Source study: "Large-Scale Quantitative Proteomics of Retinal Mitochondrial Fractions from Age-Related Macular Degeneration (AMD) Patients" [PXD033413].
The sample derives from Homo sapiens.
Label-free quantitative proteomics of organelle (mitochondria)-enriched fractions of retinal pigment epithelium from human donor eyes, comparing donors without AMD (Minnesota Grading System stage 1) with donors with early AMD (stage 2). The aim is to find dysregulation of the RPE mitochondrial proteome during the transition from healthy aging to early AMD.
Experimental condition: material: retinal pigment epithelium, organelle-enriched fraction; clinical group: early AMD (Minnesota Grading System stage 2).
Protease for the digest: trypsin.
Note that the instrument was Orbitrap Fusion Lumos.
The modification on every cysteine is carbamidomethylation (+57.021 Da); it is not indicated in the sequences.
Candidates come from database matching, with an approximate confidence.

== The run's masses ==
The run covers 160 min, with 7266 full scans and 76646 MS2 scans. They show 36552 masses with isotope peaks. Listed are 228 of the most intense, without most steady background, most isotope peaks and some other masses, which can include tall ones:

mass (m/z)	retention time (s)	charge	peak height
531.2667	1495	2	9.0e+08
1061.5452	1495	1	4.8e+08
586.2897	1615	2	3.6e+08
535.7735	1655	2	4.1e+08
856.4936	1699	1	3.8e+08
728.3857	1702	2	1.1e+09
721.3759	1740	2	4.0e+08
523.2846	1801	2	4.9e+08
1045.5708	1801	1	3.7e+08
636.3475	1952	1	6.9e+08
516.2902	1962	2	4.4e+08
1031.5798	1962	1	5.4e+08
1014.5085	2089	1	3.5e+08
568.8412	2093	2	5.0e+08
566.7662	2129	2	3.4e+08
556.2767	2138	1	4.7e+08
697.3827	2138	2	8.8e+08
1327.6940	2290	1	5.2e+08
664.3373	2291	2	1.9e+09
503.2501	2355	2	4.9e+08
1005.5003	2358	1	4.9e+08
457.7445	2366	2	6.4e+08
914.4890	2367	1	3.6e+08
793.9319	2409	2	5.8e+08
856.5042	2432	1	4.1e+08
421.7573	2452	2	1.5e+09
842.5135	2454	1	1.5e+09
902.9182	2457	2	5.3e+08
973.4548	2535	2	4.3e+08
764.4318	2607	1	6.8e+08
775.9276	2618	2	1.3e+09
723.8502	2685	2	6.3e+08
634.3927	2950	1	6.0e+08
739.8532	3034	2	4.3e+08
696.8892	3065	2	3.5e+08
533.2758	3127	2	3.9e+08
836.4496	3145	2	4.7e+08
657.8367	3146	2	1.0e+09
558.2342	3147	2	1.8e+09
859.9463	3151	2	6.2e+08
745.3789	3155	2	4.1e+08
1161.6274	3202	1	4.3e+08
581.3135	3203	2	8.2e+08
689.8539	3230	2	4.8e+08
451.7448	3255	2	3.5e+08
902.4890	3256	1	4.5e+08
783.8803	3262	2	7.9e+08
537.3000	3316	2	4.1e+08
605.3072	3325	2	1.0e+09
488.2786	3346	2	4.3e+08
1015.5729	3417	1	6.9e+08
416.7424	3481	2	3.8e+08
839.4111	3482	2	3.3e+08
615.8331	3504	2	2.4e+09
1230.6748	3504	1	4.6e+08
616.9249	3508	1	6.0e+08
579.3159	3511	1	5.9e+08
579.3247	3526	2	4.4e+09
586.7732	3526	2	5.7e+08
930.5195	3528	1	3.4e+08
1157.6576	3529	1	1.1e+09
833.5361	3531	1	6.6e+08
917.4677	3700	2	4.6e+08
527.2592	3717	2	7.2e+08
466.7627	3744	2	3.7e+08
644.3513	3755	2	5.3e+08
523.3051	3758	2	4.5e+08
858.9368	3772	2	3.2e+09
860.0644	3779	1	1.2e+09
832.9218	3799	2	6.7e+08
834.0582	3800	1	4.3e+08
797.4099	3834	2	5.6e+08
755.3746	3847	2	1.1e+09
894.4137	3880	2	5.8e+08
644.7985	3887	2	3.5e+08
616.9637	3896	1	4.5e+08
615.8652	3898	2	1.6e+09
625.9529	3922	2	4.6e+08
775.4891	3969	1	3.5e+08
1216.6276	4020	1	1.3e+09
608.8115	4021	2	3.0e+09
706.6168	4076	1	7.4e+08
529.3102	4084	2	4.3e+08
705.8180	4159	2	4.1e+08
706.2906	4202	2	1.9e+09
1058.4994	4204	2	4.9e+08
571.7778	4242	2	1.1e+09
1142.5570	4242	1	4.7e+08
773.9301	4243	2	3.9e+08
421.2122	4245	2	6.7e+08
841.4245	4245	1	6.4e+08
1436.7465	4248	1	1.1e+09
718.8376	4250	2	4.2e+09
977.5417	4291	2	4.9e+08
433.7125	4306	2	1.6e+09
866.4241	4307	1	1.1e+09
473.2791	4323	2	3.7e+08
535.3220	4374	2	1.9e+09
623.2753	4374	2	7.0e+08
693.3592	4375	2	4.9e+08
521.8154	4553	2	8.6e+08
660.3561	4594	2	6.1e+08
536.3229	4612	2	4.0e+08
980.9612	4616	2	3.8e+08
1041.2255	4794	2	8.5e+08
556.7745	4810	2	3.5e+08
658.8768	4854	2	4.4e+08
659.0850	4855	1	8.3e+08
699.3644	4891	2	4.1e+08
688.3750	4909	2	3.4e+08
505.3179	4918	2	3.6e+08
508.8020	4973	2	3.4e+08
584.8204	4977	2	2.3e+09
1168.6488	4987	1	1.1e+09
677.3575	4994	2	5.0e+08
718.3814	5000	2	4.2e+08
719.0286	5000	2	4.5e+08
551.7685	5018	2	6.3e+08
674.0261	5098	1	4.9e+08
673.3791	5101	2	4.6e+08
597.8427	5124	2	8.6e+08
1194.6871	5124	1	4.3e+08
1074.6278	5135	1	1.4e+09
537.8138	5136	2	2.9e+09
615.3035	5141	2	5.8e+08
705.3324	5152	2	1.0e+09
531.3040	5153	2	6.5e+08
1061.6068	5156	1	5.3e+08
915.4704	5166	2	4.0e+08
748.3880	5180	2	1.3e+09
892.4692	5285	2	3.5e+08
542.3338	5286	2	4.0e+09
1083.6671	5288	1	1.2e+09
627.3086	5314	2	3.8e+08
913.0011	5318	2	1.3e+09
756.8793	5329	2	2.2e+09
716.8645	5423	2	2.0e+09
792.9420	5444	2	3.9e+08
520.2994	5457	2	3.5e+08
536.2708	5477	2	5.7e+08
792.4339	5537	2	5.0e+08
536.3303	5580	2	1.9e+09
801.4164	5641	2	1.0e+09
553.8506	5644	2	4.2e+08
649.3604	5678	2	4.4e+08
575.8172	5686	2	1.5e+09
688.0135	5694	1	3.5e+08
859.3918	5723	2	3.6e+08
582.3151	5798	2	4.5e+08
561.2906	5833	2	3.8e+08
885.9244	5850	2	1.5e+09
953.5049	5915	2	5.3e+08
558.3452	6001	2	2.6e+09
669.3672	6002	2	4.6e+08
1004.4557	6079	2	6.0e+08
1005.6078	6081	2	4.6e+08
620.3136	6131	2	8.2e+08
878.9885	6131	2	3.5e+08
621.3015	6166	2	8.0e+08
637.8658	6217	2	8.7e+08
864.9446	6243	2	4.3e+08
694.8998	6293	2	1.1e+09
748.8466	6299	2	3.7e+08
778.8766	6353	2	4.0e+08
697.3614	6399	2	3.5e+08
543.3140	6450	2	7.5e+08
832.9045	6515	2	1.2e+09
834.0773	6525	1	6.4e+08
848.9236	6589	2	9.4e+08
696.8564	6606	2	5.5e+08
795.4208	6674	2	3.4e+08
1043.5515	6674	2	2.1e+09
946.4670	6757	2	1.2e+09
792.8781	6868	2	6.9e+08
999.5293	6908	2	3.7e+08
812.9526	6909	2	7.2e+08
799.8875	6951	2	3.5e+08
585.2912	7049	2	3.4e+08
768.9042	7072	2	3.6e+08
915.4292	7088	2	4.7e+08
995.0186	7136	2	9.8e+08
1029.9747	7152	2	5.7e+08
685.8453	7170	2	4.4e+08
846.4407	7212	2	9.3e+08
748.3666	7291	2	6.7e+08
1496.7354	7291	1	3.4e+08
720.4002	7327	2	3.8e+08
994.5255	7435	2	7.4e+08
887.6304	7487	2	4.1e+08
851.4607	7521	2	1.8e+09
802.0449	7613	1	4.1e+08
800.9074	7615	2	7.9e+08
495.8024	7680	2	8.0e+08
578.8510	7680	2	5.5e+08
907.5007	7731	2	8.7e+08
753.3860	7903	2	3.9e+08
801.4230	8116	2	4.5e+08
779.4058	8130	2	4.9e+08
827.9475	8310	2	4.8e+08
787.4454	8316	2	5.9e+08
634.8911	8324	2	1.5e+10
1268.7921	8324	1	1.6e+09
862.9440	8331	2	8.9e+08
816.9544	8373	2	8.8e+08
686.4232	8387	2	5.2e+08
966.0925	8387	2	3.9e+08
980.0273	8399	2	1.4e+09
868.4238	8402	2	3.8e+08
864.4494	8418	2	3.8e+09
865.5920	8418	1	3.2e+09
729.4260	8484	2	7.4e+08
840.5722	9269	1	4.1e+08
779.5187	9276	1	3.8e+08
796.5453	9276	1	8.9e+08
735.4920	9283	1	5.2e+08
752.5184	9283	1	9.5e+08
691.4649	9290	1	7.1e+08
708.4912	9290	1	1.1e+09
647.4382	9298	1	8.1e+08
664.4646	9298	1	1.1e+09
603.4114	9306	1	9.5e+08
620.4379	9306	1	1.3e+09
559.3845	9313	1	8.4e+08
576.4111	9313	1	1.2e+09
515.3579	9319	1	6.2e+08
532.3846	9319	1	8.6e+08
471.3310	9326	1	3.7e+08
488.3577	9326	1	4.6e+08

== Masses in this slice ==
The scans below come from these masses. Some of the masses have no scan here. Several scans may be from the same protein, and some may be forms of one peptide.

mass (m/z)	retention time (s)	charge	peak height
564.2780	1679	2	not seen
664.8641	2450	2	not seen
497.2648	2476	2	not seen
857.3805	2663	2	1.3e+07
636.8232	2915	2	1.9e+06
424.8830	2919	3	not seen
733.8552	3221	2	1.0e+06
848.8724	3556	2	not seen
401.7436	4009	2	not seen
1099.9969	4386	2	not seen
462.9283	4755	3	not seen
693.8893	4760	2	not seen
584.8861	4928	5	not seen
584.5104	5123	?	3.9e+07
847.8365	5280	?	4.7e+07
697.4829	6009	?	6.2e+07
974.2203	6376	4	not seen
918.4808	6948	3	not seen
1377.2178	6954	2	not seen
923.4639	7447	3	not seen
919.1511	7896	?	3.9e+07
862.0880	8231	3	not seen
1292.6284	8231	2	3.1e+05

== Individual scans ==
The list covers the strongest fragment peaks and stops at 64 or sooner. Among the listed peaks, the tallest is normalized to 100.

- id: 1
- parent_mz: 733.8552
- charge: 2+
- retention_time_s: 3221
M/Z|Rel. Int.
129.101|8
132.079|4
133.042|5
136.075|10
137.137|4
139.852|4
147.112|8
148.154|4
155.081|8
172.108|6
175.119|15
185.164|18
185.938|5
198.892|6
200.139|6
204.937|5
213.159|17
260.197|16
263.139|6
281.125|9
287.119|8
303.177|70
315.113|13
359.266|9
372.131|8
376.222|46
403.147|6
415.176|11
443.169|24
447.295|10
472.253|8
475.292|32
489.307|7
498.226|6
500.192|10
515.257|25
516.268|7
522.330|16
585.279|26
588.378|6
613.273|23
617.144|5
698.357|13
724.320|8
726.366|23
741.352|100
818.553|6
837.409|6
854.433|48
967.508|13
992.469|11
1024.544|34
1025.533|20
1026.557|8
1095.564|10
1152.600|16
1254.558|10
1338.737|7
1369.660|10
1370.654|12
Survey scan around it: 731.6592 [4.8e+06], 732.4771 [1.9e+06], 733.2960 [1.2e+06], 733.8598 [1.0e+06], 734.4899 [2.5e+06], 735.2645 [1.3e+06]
Proposed peptide: PGCGAGLLPEPDQR, probability 99%
Source protein: E3 ubiquitin-protein ligase parkin (PRKN, O60260)
Assigned peaks: 133.042 imm(C(cam)); 155.081 b(2); 175.119 y(1); 287.119 a(3); 303.177 y(2); 315.113 b(3); 372.131 b(4); 415.176 a(5); 443.169 b(5); 498.226 y(4)-NH3; 500.192 b(6); 515.257 y(4); 585.279 a(7); 613.273 b(7); 724.320 y(6)-NH3; 726.366 b(8); 741.352 y(6); 837.409 y(7)-NH3; 854.433 y(7); 967.508 y(8); 1024.544 y(9); 1095.564 y(10); 1152.600 y(11); 1369.660 y(13); 1370.654 y(13) isotope

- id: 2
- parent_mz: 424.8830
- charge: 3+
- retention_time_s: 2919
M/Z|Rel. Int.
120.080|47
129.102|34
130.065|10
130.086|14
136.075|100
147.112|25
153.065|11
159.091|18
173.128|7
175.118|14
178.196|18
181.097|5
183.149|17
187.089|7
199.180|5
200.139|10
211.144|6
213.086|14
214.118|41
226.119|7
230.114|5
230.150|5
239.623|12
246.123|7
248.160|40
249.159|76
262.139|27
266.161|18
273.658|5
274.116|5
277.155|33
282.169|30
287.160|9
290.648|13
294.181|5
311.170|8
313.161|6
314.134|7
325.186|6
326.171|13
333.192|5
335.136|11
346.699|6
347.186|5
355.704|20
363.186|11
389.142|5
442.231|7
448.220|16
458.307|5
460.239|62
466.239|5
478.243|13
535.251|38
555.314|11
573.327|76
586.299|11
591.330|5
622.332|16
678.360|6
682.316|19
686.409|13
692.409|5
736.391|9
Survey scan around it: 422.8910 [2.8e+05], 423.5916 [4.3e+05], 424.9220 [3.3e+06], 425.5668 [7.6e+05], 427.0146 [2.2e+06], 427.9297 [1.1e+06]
Proposed peptide: HKPDLFSWDK, probability 99%
Source protein: Utrophin (UTRN, P46939)
Assigned peaks: 120.080 imm(F); 129.102 y(1)-H2O; 130.086 y(1)-NH3; 147.112 y(1); 159.091 imm(W); 239.623 b(4)++; 262.139 y(2); 266.161 b(2); 287.160 b(5)-H2O++; 326.171 int(PDL); 389.142 int(SWD); 448.220 y(3); 478.243 b(4); 535.251 y(4); 591.330 b(5); 682.316 y(5)

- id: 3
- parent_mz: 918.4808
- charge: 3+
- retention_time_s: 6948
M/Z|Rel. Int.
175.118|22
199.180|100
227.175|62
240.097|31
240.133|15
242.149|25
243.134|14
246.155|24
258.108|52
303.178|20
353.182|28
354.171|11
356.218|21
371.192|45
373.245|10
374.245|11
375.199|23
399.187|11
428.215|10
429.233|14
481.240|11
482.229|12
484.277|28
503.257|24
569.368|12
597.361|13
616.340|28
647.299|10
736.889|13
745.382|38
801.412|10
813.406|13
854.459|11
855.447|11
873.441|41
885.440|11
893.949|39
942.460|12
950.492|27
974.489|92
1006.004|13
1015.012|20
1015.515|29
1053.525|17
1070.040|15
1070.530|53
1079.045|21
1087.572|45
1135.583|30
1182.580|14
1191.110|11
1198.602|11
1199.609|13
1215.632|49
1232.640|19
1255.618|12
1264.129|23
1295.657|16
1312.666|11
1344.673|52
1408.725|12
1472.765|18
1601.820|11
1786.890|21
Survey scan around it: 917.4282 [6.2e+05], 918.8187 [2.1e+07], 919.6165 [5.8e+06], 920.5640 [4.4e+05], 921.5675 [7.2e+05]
Proposed peptide: LLEQLQEIGQEKEQLTQELQEAR, probability 99%
Source protein: GRIP1-associated protein 1 (GRIPAP1, Q4V328)
Assigned peaks: 175.118 y(1); 199.180 a(2); 227.175 b(2); 240.097 int(EQ-H2O); 242.149 int(QL); 243.134 int(LE); 246.155 y(2); 258.108 int(EQ); 353.182 int(LEQ-H2O); 356.218 b(3); 371.192 int(LEQ); 375.199 y(3); 428.215 y(7)-H2O++; 484.277 b(4); 503.257 y(4); 569.368 a(5); 597.361 b(5); 616.340 y(5); 736.889 y(12)++; 745.382 y(6); 801.412 y(13)++; 854.459 b(7); 873.441 y(7); 885.440 y(15)-NH3++; 893.949 y(15)++; 950.492 y(16)++; 974.489 y(8); 1006.004 y(17)-H2O++; 1015.012 y(17)++; 1015.515 y(17)++ isotope; 1070.040 y(18)-H2O++; 1079.045 y(18)++; 1087.572 y(9); 1135.583 y(19)++; 1191.110 y(20)-NH3++; 1198.602 y(10)-NH3; 1199.609 y(20)++; 1215.632 y(10); 1255.618 y(21)-NH3++; 1264.129 y(21)++; 1344.673 y(11); 1472.765 y(12); 1601.820 y(13); 1786.890 y(15)

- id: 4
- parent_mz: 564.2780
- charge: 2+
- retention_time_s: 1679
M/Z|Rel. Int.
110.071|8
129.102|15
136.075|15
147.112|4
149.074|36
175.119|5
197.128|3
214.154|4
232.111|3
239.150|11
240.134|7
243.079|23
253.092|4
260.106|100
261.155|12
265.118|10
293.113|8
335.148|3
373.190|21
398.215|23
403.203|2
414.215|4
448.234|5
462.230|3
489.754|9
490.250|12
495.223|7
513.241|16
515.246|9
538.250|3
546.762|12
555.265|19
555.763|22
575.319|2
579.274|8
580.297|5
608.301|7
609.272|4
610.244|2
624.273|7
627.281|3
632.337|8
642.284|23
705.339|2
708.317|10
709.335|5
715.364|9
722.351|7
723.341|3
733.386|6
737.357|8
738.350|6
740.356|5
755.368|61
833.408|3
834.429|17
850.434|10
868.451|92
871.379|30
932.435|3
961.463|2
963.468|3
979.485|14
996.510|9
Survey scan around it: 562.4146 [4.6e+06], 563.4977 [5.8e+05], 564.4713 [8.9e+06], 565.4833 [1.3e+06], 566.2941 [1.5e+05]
Proposed peptide: MQILEDHNK, probability 99%
Source protein: Utrophin (UTRN, P46939) (or a close relative)
Assigned peaks: 110.071 imm(H); 129.102 y(1)-H2O; 147.112 y(1); 232.111 a(2); 243.079 b(2)-NH3; 253.092 int(DH); 260.106 b(2); 261.155 y(2); 373.190 b(3); 398.215 y(3); 489.754 y(8)-H2O++; 490.250 y(8)-NH3++; 495.223 int(LEDH); 513.241 y(4); 555.763 precursor-NH3++; 624.273 y(5)-H2O; 642.284 y(5); 737.357 y(6)-H2O; 755.368 y(6); 850.434 y(7)-H2O; 868.451 y(7); 979.485 y(8)-NH3; 996.510 y(8)
Further peaks fit a co-eluting peptide: QKYEMLCR/2 at m/z 564.27, with 175.119 y(1); 335.148 y(2); 448.234 y(3); 579.274 y(4); 708.317 y(5); 871.379 y(6)

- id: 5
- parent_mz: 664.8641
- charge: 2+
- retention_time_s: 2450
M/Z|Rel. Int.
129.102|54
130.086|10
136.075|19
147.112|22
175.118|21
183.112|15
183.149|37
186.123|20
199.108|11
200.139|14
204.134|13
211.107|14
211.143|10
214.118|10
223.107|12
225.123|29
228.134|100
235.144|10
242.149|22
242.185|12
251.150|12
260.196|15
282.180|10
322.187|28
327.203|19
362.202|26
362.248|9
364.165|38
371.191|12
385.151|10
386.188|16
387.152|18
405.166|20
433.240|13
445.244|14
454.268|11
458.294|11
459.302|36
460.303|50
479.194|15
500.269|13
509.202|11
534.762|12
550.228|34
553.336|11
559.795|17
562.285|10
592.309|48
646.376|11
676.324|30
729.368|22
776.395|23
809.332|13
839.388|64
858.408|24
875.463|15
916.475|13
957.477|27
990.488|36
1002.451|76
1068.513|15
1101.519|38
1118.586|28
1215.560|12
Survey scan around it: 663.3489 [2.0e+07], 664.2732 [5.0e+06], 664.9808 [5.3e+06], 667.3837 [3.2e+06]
Proposed peptide: PLKDVIIADCGK, probability 99%
Source protein: Peptidyl-prolyl cis-trans isomerase B (PPIB, P23284)
Assigned peaks: 129.102 y(1)-H2O; 130.086 y(1)-NH3; 147.112 y(1); 183.149 a(2); 186.123 y(2)-H2O; 204.134 y(2); 211.143 b(2); 364.165 y(3); 454.268 b(4); 479.194 y(4); 550.228 y(5); 553.336 b(5); 559.795 y(10)++; 776.395 y(7); 875.463 y(8); 990.488 y(9); 1118.586 y(10)

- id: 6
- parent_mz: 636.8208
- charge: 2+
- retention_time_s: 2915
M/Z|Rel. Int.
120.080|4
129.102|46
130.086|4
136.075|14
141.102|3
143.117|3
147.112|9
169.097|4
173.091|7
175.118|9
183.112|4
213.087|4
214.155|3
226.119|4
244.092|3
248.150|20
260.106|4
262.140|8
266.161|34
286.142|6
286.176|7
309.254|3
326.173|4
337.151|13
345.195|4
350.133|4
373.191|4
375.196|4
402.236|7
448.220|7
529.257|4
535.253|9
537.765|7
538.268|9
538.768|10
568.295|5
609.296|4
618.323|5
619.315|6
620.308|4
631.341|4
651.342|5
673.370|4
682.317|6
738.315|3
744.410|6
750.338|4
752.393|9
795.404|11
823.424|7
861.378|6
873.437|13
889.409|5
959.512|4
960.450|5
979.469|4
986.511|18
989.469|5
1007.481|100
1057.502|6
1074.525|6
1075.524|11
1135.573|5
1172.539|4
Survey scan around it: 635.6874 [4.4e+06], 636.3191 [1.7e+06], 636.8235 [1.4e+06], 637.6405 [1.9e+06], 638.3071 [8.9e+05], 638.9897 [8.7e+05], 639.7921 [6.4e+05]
The same neutral mass as scan 2, at another charge and at about the same time. Shared peaks include scan 2's b(2), y(1), y(2), y(3), y(4) and y(5).
Proposed peptide: HKPDLFSWDK, probability 99%
Source protein: Utrophin (UTRN, P46939)
Assigned peaks: 120.080 imm(F); 129.102 y(1)-H2O; 130.086 y(1)-NH3; 147.112 y(1); 213.087 int(PD); 248.150 b(2)-H2O; 262.140 y(2); 266.161 b(2); 326.173 int(PDL); 448.220 y(3); 535.253 y(4); 568.295 y(9)++; 682.317 y(5); 795.404 y(6); 989.469 y(8)-H2O; 1007.481 y(8); 1135.573 y(9)

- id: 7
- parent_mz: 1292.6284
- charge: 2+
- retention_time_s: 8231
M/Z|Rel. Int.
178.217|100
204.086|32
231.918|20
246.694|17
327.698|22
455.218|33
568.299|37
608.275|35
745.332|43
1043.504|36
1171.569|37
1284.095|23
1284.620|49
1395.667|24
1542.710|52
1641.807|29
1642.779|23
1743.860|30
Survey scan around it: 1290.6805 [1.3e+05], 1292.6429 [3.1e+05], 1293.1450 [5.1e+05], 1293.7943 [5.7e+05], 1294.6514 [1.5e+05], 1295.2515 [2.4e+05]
Proposed peptide: ELETLQQTVEELQAQVHSMDGAK, probability 90%
Source protein: GRIP1-associated protein 1 (GRIPAP1, Q4V328)
Assigned peaks: 455.218 b(4)-H2O; 568.299 b(5)-H2O; 608.275 y(6); 745.332 y(7); 1043.504 y(10); 1171.569 b(10); 1284.095 precursor-NH3++; 1284.620 y(12); 1395.667 y(13)-H2O; 1542.710 y(14); 1641.807 y(15)

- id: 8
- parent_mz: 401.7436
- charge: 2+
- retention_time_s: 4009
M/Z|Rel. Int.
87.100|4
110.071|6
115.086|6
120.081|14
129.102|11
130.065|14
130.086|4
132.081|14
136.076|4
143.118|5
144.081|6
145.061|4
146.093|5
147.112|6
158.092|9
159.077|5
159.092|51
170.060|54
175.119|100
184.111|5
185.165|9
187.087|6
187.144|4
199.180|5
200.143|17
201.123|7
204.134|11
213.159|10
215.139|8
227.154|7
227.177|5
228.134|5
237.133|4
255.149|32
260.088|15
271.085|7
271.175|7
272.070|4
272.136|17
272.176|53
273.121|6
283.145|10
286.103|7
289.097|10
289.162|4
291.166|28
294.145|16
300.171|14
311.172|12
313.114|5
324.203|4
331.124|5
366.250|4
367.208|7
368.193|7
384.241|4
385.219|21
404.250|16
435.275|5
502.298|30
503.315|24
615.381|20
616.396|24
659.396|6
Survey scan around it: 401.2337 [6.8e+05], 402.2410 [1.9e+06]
Proposed peptide: WLVLSGK, probability 99%
Source protein: Organic anion transporter 3 (SLC22A8, Q8TCC7)
Assigned peaks: 129.102 y(1)-H2O; 130.086 y(1)-NH3; 147.112 y(1); 159.092 imm(W); 204.134 y(2); 272.176 a(2); 291.166 y(3); 300.171 b(2); 404.250 y(4); 503.315 y(5); 616.396 y(6)

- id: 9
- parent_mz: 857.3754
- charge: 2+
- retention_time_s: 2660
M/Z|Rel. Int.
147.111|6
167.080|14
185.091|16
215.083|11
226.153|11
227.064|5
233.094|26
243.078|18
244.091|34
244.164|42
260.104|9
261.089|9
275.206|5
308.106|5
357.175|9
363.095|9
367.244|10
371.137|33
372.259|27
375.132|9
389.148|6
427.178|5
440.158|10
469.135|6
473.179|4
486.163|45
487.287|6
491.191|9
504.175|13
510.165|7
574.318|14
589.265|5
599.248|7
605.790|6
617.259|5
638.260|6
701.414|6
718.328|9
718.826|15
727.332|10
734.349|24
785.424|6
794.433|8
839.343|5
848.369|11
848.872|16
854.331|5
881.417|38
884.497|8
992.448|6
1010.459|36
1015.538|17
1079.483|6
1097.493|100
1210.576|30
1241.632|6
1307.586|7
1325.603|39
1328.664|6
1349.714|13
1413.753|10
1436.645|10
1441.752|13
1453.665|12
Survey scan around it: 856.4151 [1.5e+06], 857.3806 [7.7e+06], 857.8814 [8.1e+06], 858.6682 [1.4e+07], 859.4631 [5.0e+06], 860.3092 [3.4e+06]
Proposed peptide: EMQDLSEFCSDKPK, probability 99%
Source protein: PAT complex subunit CCDC47 (CCDC47, Q96A33)
Assigned peaks: 147.111 y(1); 226.153 y(2)-H2O; 233.094 a(2); 243.078 b(2)-H2O; 244.091 int(QD); 244.164 y(2); 260.104 int(MQ); 261.089 b(2); 308.106 int(FC); 357.175 int(QDL); 363.095 int(CSD); 371.137 b(3)-H2O; 372.259 y(3); 375.132 int(MQD); 389.148 b(3); 486.163 b(4)-H2O; 487.287 y(4); 491.191 int(CSDK); 504.175 b(4); 510.165 int(FCSD); 574.318 y(5); 589.265 a(5); 599.248 b(5)-H2O; 605.790 y(10)++; 617.259 b(5); 718.328 y(12)-H2O++; 718.826 y(12)-NH3++; 727.332 y(12)++; 734.349 y(6); 848.369 precursor-H2O++; 848.872 precursor-H2O++ isotope; 881.417 y(7); 992.448 y(8)-H2O; 1010.459 y(8); 1079.483 y(9)-H2O; 1097.493 y(9); 1210.576 y(10); 1307.586 y(11)-H2O; 1325.603 y(11); 1436.645 y(12)-NH3; 1453.665 y(12)

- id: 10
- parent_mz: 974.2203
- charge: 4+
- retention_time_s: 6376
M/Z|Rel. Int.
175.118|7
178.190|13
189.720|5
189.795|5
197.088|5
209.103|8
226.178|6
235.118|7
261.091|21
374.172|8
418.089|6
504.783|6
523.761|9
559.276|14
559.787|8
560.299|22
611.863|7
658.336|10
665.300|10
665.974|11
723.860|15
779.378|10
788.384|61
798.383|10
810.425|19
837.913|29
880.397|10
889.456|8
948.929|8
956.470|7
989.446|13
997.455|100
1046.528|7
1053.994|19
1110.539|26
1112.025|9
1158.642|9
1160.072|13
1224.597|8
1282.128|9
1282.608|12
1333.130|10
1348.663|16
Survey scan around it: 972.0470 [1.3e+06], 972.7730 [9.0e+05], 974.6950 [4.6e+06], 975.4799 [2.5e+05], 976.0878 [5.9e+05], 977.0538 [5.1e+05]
Proposed peptide: MEIVDHALHALTDEVIIPHSGWEREPNEDCKPR, probability 90%
Source protein: Catenin delta-1 (CTNND1, O60716)
Assigned peaks: 175.118 y(1); 209.103 int(HA); 235.118 int(PH); 261.091 b(2); 374.172 b(3); 523.761 b(9)++; 559.276 b(10)++; 560.299 y(4); 665.300 y(16)+++; 723.860 b(13)++; 779.378 b(14)-H2O++; 788.384 b(14)++; 837.913 b(15)++; 880.397 y(14)++; 948.929 y(15)++; 997.455 y(16)++; 1053.994 y(17)++; 1110.539 y(18)++; 1160.072 y(19)++; 1224.597 y(20)++; 1282.608 y(10)-H2O

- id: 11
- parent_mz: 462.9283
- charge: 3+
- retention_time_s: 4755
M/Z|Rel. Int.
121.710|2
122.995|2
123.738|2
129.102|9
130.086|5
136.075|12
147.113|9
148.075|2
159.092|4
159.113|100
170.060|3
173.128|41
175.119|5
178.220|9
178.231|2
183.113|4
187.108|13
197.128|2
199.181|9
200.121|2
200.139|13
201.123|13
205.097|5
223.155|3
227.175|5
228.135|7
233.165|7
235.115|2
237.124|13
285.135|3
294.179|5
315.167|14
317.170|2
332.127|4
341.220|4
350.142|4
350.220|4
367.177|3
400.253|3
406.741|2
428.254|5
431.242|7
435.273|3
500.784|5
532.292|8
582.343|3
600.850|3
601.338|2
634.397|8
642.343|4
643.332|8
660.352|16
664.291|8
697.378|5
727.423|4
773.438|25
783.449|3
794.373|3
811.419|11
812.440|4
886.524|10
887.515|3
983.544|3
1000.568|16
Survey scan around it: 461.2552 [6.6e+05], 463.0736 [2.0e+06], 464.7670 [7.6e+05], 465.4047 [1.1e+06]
Proposed peptide: SVSLNLLQTHFK, probability 99%
Source protein: Triacylglycerol hydrolase DDHD2 (DDHD2, O94830)
Assigned peaks: 129.102 y(1)-H2O; 130.086 y(1)-NH3; 147.113 y(1); 159.113 a(2); 173.128 int(SL-CO); 183.113 int(SL-H2O); 187.108 b(2); 199.181 int(LL-CO); 200.139 int(LN-CO); 201.123 int(SL); 227.175 int(LL); 228.135 int(LN); 285.135 int(HF); 294.179 y(2); 315.167 int(SLN); 341.220 int(LNL); 367.177 int(QTH); 428.254 int(SLNL); 431.242 y(3); 500.784 y(8)++; 532.292 y(4); 600.850 y(10)++; 642.343 y(5)-H2O; 643.332 y(5)-NH3; 660.352 y(5); 727.423 b(7); 773.438 y(6); 886.524 y(7); 983.544 y(8)-NH3; 1000.568 y(8)

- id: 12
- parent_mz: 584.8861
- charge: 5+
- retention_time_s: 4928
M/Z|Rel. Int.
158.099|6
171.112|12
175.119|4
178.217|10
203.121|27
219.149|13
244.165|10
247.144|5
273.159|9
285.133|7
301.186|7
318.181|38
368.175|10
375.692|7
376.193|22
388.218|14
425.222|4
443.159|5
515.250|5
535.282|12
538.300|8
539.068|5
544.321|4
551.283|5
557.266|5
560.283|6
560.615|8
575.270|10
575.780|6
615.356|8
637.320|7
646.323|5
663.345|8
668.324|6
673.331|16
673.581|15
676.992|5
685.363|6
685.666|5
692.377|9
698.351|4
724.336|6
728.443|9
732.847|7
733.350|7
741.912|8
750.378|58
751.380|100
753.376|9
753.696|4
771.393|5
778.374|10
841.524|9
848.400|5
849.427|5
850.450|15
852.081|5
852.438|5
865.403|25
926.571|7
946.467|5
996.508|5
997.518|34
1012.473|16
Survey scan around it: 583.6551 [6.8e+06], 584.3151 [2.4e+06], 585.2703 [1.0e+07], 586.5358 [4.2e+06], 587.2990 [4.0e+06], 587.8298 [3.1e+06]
Proposed peptide: MVHFLTHYADKIESVHFSDQFSGPK, probability 99%
Source protein: PAT complex subunit CCDC47 (CCDC47, Q96A33)
Assigned peaks: 203.121 a(2); 244.165 y(2); 301.186 y(3); 368.175 b(3); 388.218 y(4); 515.250 b(4); 535.282 y(5); 575.270 y(10)++; 646.323 y(6)-NH3; 663.345 y(6); 668.324 y(12)++; 685.666 y(18)+++; 724.336 y(13)-NH3++; 732.847 y(13)++; 733.350 y(13)++ isotope; 778.374 y(7); 865.403 y(8); 946.467 y(17)++; 1012.473 y(9)
Further peaks fit a co-eluting peptide: AVFVPDIYSR/2 at m/z 583.81, with 171.112 b(2); 175.119 y(1); 318.181 b(3); 538.300 y(4); 750.378 y(6); 996.508 y(8)

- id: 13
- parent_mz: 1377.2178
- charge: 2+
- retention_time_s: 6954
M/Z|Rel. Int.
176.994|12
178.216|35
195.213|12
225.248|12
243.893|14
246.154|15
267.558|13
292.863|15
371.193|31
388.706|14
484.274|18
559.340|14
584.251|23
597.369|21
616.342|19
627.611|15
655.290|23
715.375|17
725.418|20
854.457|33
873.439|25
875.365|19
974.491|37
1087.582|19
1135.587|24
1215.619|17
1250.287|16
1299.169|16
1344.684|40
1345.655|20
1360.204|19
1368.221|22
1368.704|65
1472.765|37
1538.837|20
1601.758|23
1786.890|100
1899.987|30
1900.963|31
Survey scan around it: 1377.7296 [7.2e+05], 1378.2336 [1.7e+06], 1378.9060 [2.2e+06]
The same neutral mass as scan 3, in a different charge state and at about the same time. The peaks in common include scan 3's y(7), y(8), y(9), y(10), y(11), y(12), y(15) and y(19)++.
Proposed peptide: LLEQLQEIGQEKEQLTQELQEAR, probability 99%
Source protein: GRIP1-associated protein 1 (GRIPAP1, Q4V328)
Assigned peaks: 246.154 y(2); 371.193 int(LEQ); 484.274 b(4); 597.369 b(5); 616.342 y(5); 725.418 b(6); 854.457 b(7); 873.439 y(7); 974.491 y(8); 1087.582 y(9); 1135.587 y(19)++; 1215.619 y(10); 1344.684 y(11); 1368.221 precursor-H2O++; 1368.704 precursor-NH3++; 1472.765 y(12); 1538.837 b(13); 1786.890 y(15); 1899.987 y(16)

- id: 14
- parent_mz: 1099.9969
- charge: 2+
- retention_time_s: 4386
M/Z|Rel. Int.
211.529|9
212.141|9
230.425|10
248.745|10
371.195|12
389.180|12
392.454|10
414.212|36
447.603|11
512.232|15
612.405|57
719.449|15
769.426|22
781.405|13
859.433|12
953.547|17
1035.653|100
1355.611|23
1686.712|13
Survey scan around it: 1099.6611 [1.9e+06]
Proposed peptide: IYHVDDTPSGSMDGVLDYSK, probability 90%
Source protein: WD repeat-containing protein 35 (WDR35, Q9P2L0)
Assigned peaks: 414.212 b(3); 512.232 y(4); 781.405 y(7); 1355.611 y(13); 1686.712 y(16)

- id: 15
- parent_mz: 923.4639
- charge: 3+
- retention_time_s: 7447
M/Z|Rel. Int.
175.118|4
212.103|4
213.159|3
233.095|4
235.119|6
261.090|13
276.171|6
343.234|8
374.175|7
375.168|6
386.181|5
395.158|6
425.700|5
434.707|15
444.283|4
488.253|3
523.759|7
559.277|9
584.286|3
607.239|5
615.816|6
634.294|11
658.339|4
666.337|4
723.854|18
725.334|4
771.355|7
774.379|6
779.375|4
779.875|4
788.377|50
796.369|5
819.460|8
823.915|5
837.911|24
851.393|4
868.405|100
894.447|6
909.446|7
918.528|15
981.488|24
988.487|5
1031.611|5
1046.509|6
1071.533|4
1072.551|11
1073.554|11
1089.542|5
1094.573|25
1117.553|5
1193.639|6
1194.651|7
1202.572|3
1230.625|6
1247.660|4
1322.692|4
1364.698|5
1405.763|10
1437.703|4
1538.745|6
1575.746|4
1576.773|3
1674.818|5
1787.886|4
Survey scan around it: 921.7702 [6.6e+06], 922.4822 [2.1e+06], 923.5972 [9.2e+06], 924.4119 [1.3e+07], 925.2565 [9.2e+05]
Against scan 10, this peptide measures about 1125.48 Da lighter. Shared peaks include that scan's b(2), b(3), b(9)++, b(10)++, b(13)++, b(14)++, b(15)++ and y(1). Moved by the same mass, divided by the ion's charge: that scan's y(15)++ to 386.181 (y(6)++ here), y(16)++ to 434.707 (y(7)++ here).
Proposed peptide: MEIVDHALHALTDEVIIPHSGWER, probability 99%
Source protein: Catenin delta-1 (CTNND1, O60716)
Assigned peaks: 175.118 y(1); 213.159 int(IV); 233.095 a(2); 235.119 int(PH); 261.090 b(2); 374.175 b(3); 386.181 y(6)++; 425.700 y(7)-H2O++; 434.707 y(7)++; 523.759 b(9)++; 559.277 b(10)++; 615.816 b(11)++; 634.294 y(5); 666.337 b(12)++; 723.854 b(13)++; 725.334 b(6); 771.355 y(6); 779.375 b(14)-H2O++; 779.875 b(14)-H2O++ isotope; 788.377 b(14)++; 796.369 b(7); 837.911 b(15)++; 868.405 y(7); 894.447 b(16)++; 909.446 b(8); 981.488 y(8); 1046.509 b(9); 1089.542 a(10); 1094.573 y(9); 1117.553 b(10); 1193.639 y(10); 1194.651 y(10) isotope; 1230.625 b(11); 1322.692 y(11); 1437.703 y(12); 1538.745 y(13); 1575.746 b(14); 1674.818 b(15); 1787.886 b(16)
Further peaks fit a co-eluting peptide: FKPSYVHSFGLTPNYIVFVETPVK/3 at m/z 923.83, with 276.171 b(2); 343.234 y(3); 444.283 y(4); 819.460 y(7); 918.528 y(8); 1031.611 y(9); 1364.698 b(12); 1405.763 y(12)

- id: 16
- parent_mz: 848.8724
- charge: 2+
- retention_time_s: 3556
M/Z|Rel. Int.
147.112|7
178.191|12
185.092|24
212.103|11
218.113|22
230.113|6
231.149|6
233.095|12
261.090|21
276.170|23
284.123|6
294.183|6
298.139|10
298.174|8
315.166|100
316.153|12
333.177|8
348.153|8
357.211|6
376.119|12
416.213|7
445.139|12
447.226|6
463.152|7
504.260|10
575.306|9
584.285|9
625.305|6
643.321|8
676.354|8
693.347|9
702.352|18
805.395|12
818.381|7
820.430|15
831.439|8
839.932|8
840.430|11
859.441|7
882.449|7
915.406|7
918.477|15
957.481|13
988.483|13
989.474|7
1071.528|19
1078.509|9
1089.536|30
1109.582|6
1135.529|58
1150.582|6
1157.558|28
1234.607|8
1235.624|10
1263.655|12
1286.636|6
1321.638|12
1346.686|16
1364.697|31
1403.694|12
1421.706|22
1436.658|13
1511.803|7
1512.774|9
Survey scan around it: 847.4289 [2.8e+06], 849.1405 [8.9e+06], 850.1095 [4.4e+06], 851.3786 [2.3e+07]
Proposed peptide: MEDSVGCLETAEEVK, probability 99%
Source protein: Myosin-9 (MYH9, P35579)
Assigned peaks: 147.112 y(1); 233.095 a(2); 261.090 b(2); 357.211 y(3)-H2O; 376.119 b(3); 445.139 b(4)-H2O; 463.152 b(4); 504.260 y(4); 575.306 y(5); 676.354 y(6); 805.395 y(7); 918.477 y(8); 1078.509 y(9); 1135.529 y(10); 1234.607 y(11); 1321.638 y(12); 1436.658 y(13)

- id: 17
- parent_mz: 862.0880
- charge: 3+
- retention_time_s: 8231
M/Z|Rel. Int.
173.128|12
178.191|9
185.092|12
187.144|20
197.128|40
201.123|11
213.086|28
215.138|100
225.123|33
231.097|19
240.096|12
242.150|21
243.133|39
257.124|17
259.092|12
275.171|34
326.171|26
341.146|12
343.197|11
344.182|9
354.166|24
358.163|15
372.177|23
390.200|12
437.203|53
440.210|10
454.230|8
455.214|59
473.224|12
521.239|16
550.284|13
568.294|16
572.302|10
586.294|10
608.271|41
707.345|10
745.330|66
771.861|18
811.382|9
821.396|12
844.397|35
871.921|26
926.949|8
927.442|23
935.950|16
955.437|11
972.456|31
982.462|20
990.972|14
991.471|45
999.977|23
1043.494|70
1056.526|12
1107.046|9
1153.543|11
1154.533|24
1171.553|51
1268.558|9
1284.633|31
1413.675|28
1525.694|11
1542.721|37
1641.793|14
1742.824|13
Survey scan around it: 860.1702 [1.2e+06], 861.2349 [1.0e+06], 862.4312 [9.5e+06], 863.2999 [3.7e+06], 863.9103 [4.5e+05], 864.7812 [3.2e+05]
Same neutral mass as scan 7, at another charge and at about the same time. The peaks in common include that scan's y(6), y(7), y(10), y(12), y(14) and y(15).
Proposed peptide: ELETLQQTVEELQAQVHSMDGAK, probability 99%
Source protein: GRIP1-associated protein 1 (GRIPAP1, Q4V328)
Assigned peaks: 201.123 y(2)-NH3; 213.086 int(ET-H2O); 215.138 a(2); 225.123 b(2)-H2O; 231.097 int(ET); 242.150 int(LQ); 243.133 b(2); 257.124 int(QQ); 259.092 int(EE); 275.171 y(3); 343.197 int(TLQ); 344.182 a(3); 354.166 b(3)-H2O; 358.163 int(VEE); 372.177 b(3); 390.200 y(4); 455.214 b(4)-H2O; 473.224 b(4); 521.239 y(5); 568.294 b(5)-H2O; 608.271 y(6); 707.345 y(13)++; 745.330 y(7); 771.861 y(14)++; 821.396 y(15)++; 844.397 y(8); 871.921 y(16)++; 926.949 y(17)-H2O++; 927.442 y(17)-NH3++; 935.950 y(17)++; 955.437 y(9)-NH3; 972.456 y(9); 990.972 y(18)-H2O++; 991.471 y(18)-NH3++; 999.977 y(18)++; 1043.494 y(10); 1056.526 y(19)++; 1107.046 y(20)++; 1153.543 y(11)-H2O; 1154.533 y(11)-NH3; 1171.553 y(11); 1284.633 y(12); 1413.675 y(13); 1525.694 y(14)-NH3; 1542.721 y(14); 1641.793 y(15); 1742.824 y(16)

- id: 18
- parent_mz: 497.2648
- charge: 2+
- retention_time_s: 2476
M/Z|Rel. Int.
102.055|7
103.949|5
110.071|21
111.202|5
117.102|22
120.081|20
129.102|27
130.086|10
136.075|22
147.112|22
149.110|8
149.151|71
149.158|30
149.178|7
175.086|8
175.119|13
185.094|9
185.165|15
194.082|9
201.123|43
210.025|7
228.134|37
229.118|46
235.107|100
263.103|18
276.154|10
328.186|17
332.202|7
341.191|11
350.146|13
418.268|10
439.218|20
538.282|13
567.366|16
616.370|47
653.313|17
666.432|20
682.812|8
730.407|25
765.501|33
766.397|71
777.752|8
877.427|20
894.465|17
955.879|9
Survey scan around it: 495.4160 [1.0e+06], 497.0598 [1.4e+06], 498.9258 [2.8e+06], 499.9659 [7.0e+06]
Proposed peptide: VQIDVYEK, probability 99%
Source protein: Prenylcysteine oxidase 1-like (PCYOX1L, Q8NBM8)
Assigned peaks: 102.055 imm(E); 129.102 y(1)-H2O; 130.086 y(1)-NH3; 136.075 imm(Y); 147.112 y(1); 228.134 b(2); 276.154 y(2); 328.186 int(IDV); 439.218 y(3); 538.282 y(4); 653.313 y(5); 766.397 y(6); 877.427 y(7)-NH3

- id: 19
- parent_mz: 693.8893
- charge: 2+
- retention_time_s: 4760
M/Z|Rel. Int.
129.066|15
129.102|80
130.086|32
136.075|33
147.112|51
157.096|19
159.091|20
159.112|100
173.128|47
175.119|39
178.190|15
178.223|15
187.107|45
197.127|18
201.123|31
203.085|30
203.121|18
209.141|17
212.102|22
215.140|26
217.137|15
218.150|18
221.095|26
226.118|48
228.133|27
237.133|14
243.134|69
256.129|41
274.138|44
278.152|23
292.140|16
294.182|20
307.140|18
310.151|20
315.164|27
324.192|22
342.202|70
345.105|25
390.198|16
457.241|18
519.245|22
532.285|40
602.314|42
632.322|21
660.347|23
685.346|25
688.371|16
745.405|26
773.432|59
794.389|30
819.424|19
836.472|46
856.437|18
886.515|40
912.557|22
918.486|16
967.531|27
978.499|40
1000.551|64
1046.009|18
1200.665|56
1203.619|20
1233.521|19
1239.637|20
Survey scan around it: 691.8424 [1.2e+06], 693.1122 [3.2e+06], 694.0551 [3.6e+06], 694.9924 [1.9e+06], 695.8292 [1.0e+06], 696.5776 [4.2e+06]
The same neutral mass as scan 11, at another charge and at about the same time. Shared peaks include that scan's b(2), y(1), y(2), y(4), y(5), y(6), y(7) and y(8).
Proposed peptide: SVSLNLLQTHFK, probability 99%
Source protein: Triacylglycerol hydrolase DDHD2 (DDHD2, O94830)
Assigned peaks: 129.102 y(1)-H2O; 130.086 y(1)-NH3; 147.112 y(1); 159.112 a(2); 187.107 b(2); 256.129 b(3)-H2O; 274.138 b(3); 294.182 y(2); 315.164 int(SLN); 532.285 y(4); 660.347 y(5); 773.432 y(6); 886.515 y(7); 1000.551 y(8); 1200.665 y(10)

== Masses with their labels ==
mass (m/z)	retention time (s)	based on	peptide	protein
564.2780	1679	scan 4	MQILEDHNK	UTRN (or a close relative)
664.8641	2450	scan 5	PLKDVIIADCGK	PPIB
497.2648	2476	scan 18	VQIDVYEK	PCYOX1L
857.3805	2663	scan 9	EMQDLSEFCSDKPK	CCDC47
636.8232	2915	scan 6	HKPDLFSWDK	UTRN
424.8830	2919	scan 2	HKPDLFSWDK	UTRN
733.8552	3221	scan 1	PGCGAGLLPEPDQR	PRKN
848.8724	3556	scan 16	MEDSVGCLETAEEVK	MYH9
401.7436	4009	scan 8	WLVLSGK	SLC22A8
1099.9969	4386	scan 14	IYHVDDTPSGSMDGVLDYSK	WDR35
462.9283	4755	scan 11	SVSLNLLQTHFK	DDHD2
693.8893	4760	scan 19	SVSLNLLQTHFK	DDHD2
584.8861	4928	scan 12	MVHFLTHYADKIESVHFSDQFSGPK	CCDC47
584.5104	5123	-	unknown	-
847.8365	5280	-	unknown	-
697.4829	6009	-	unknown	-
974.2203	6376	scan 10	MEIVDHALHALTDEVIIPHSGWEREPNEDCKPR	CTNND1
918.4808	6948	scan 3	LLEQLQEIGQEKEQLTQELQEAR	GRIPAP1
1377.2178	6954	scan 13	LLEQLQEIGQEKEQLTQELQEAR	GRIPAP1
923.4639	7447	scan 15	MEIVDHALHALTDEVIIPHSGWER	CTNND1
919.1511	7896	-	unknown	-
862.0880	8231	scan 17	ELETLQQTVEELQAQVHSMDGAK	GRIPAP1
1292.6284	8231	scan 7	ELETLQQTVEELQAQVHSMDGAK	GRIPAP1

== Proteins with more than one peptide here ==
- Scans 2, 4 and 6: 2 peptides of Utrophin (UTRN, P46939). These scans cover residues 192-201 and 3332-3340 of its 3433 residues. 1 of the peptides could also come from a close relative.
- Scans 3, 7, 13 and 17: 2 peptides of GRIP1-associated protein 1 (GRIPAP1, Q4V328). These scans cover residues 401-423 and 500-522 of its 841 residues.
- Scans 9 and 12: 2 peptides of PAT complex subunit CCDC47 (CCDC47, Q96A33). These scans cover residues 275-288 and 317-341 of its 483 residues.
- Scans 10 and 15: 2 peptides of Catenin delta-1 (CTNND1, O60716). These scans cover residues 487-519 of its 968 residues.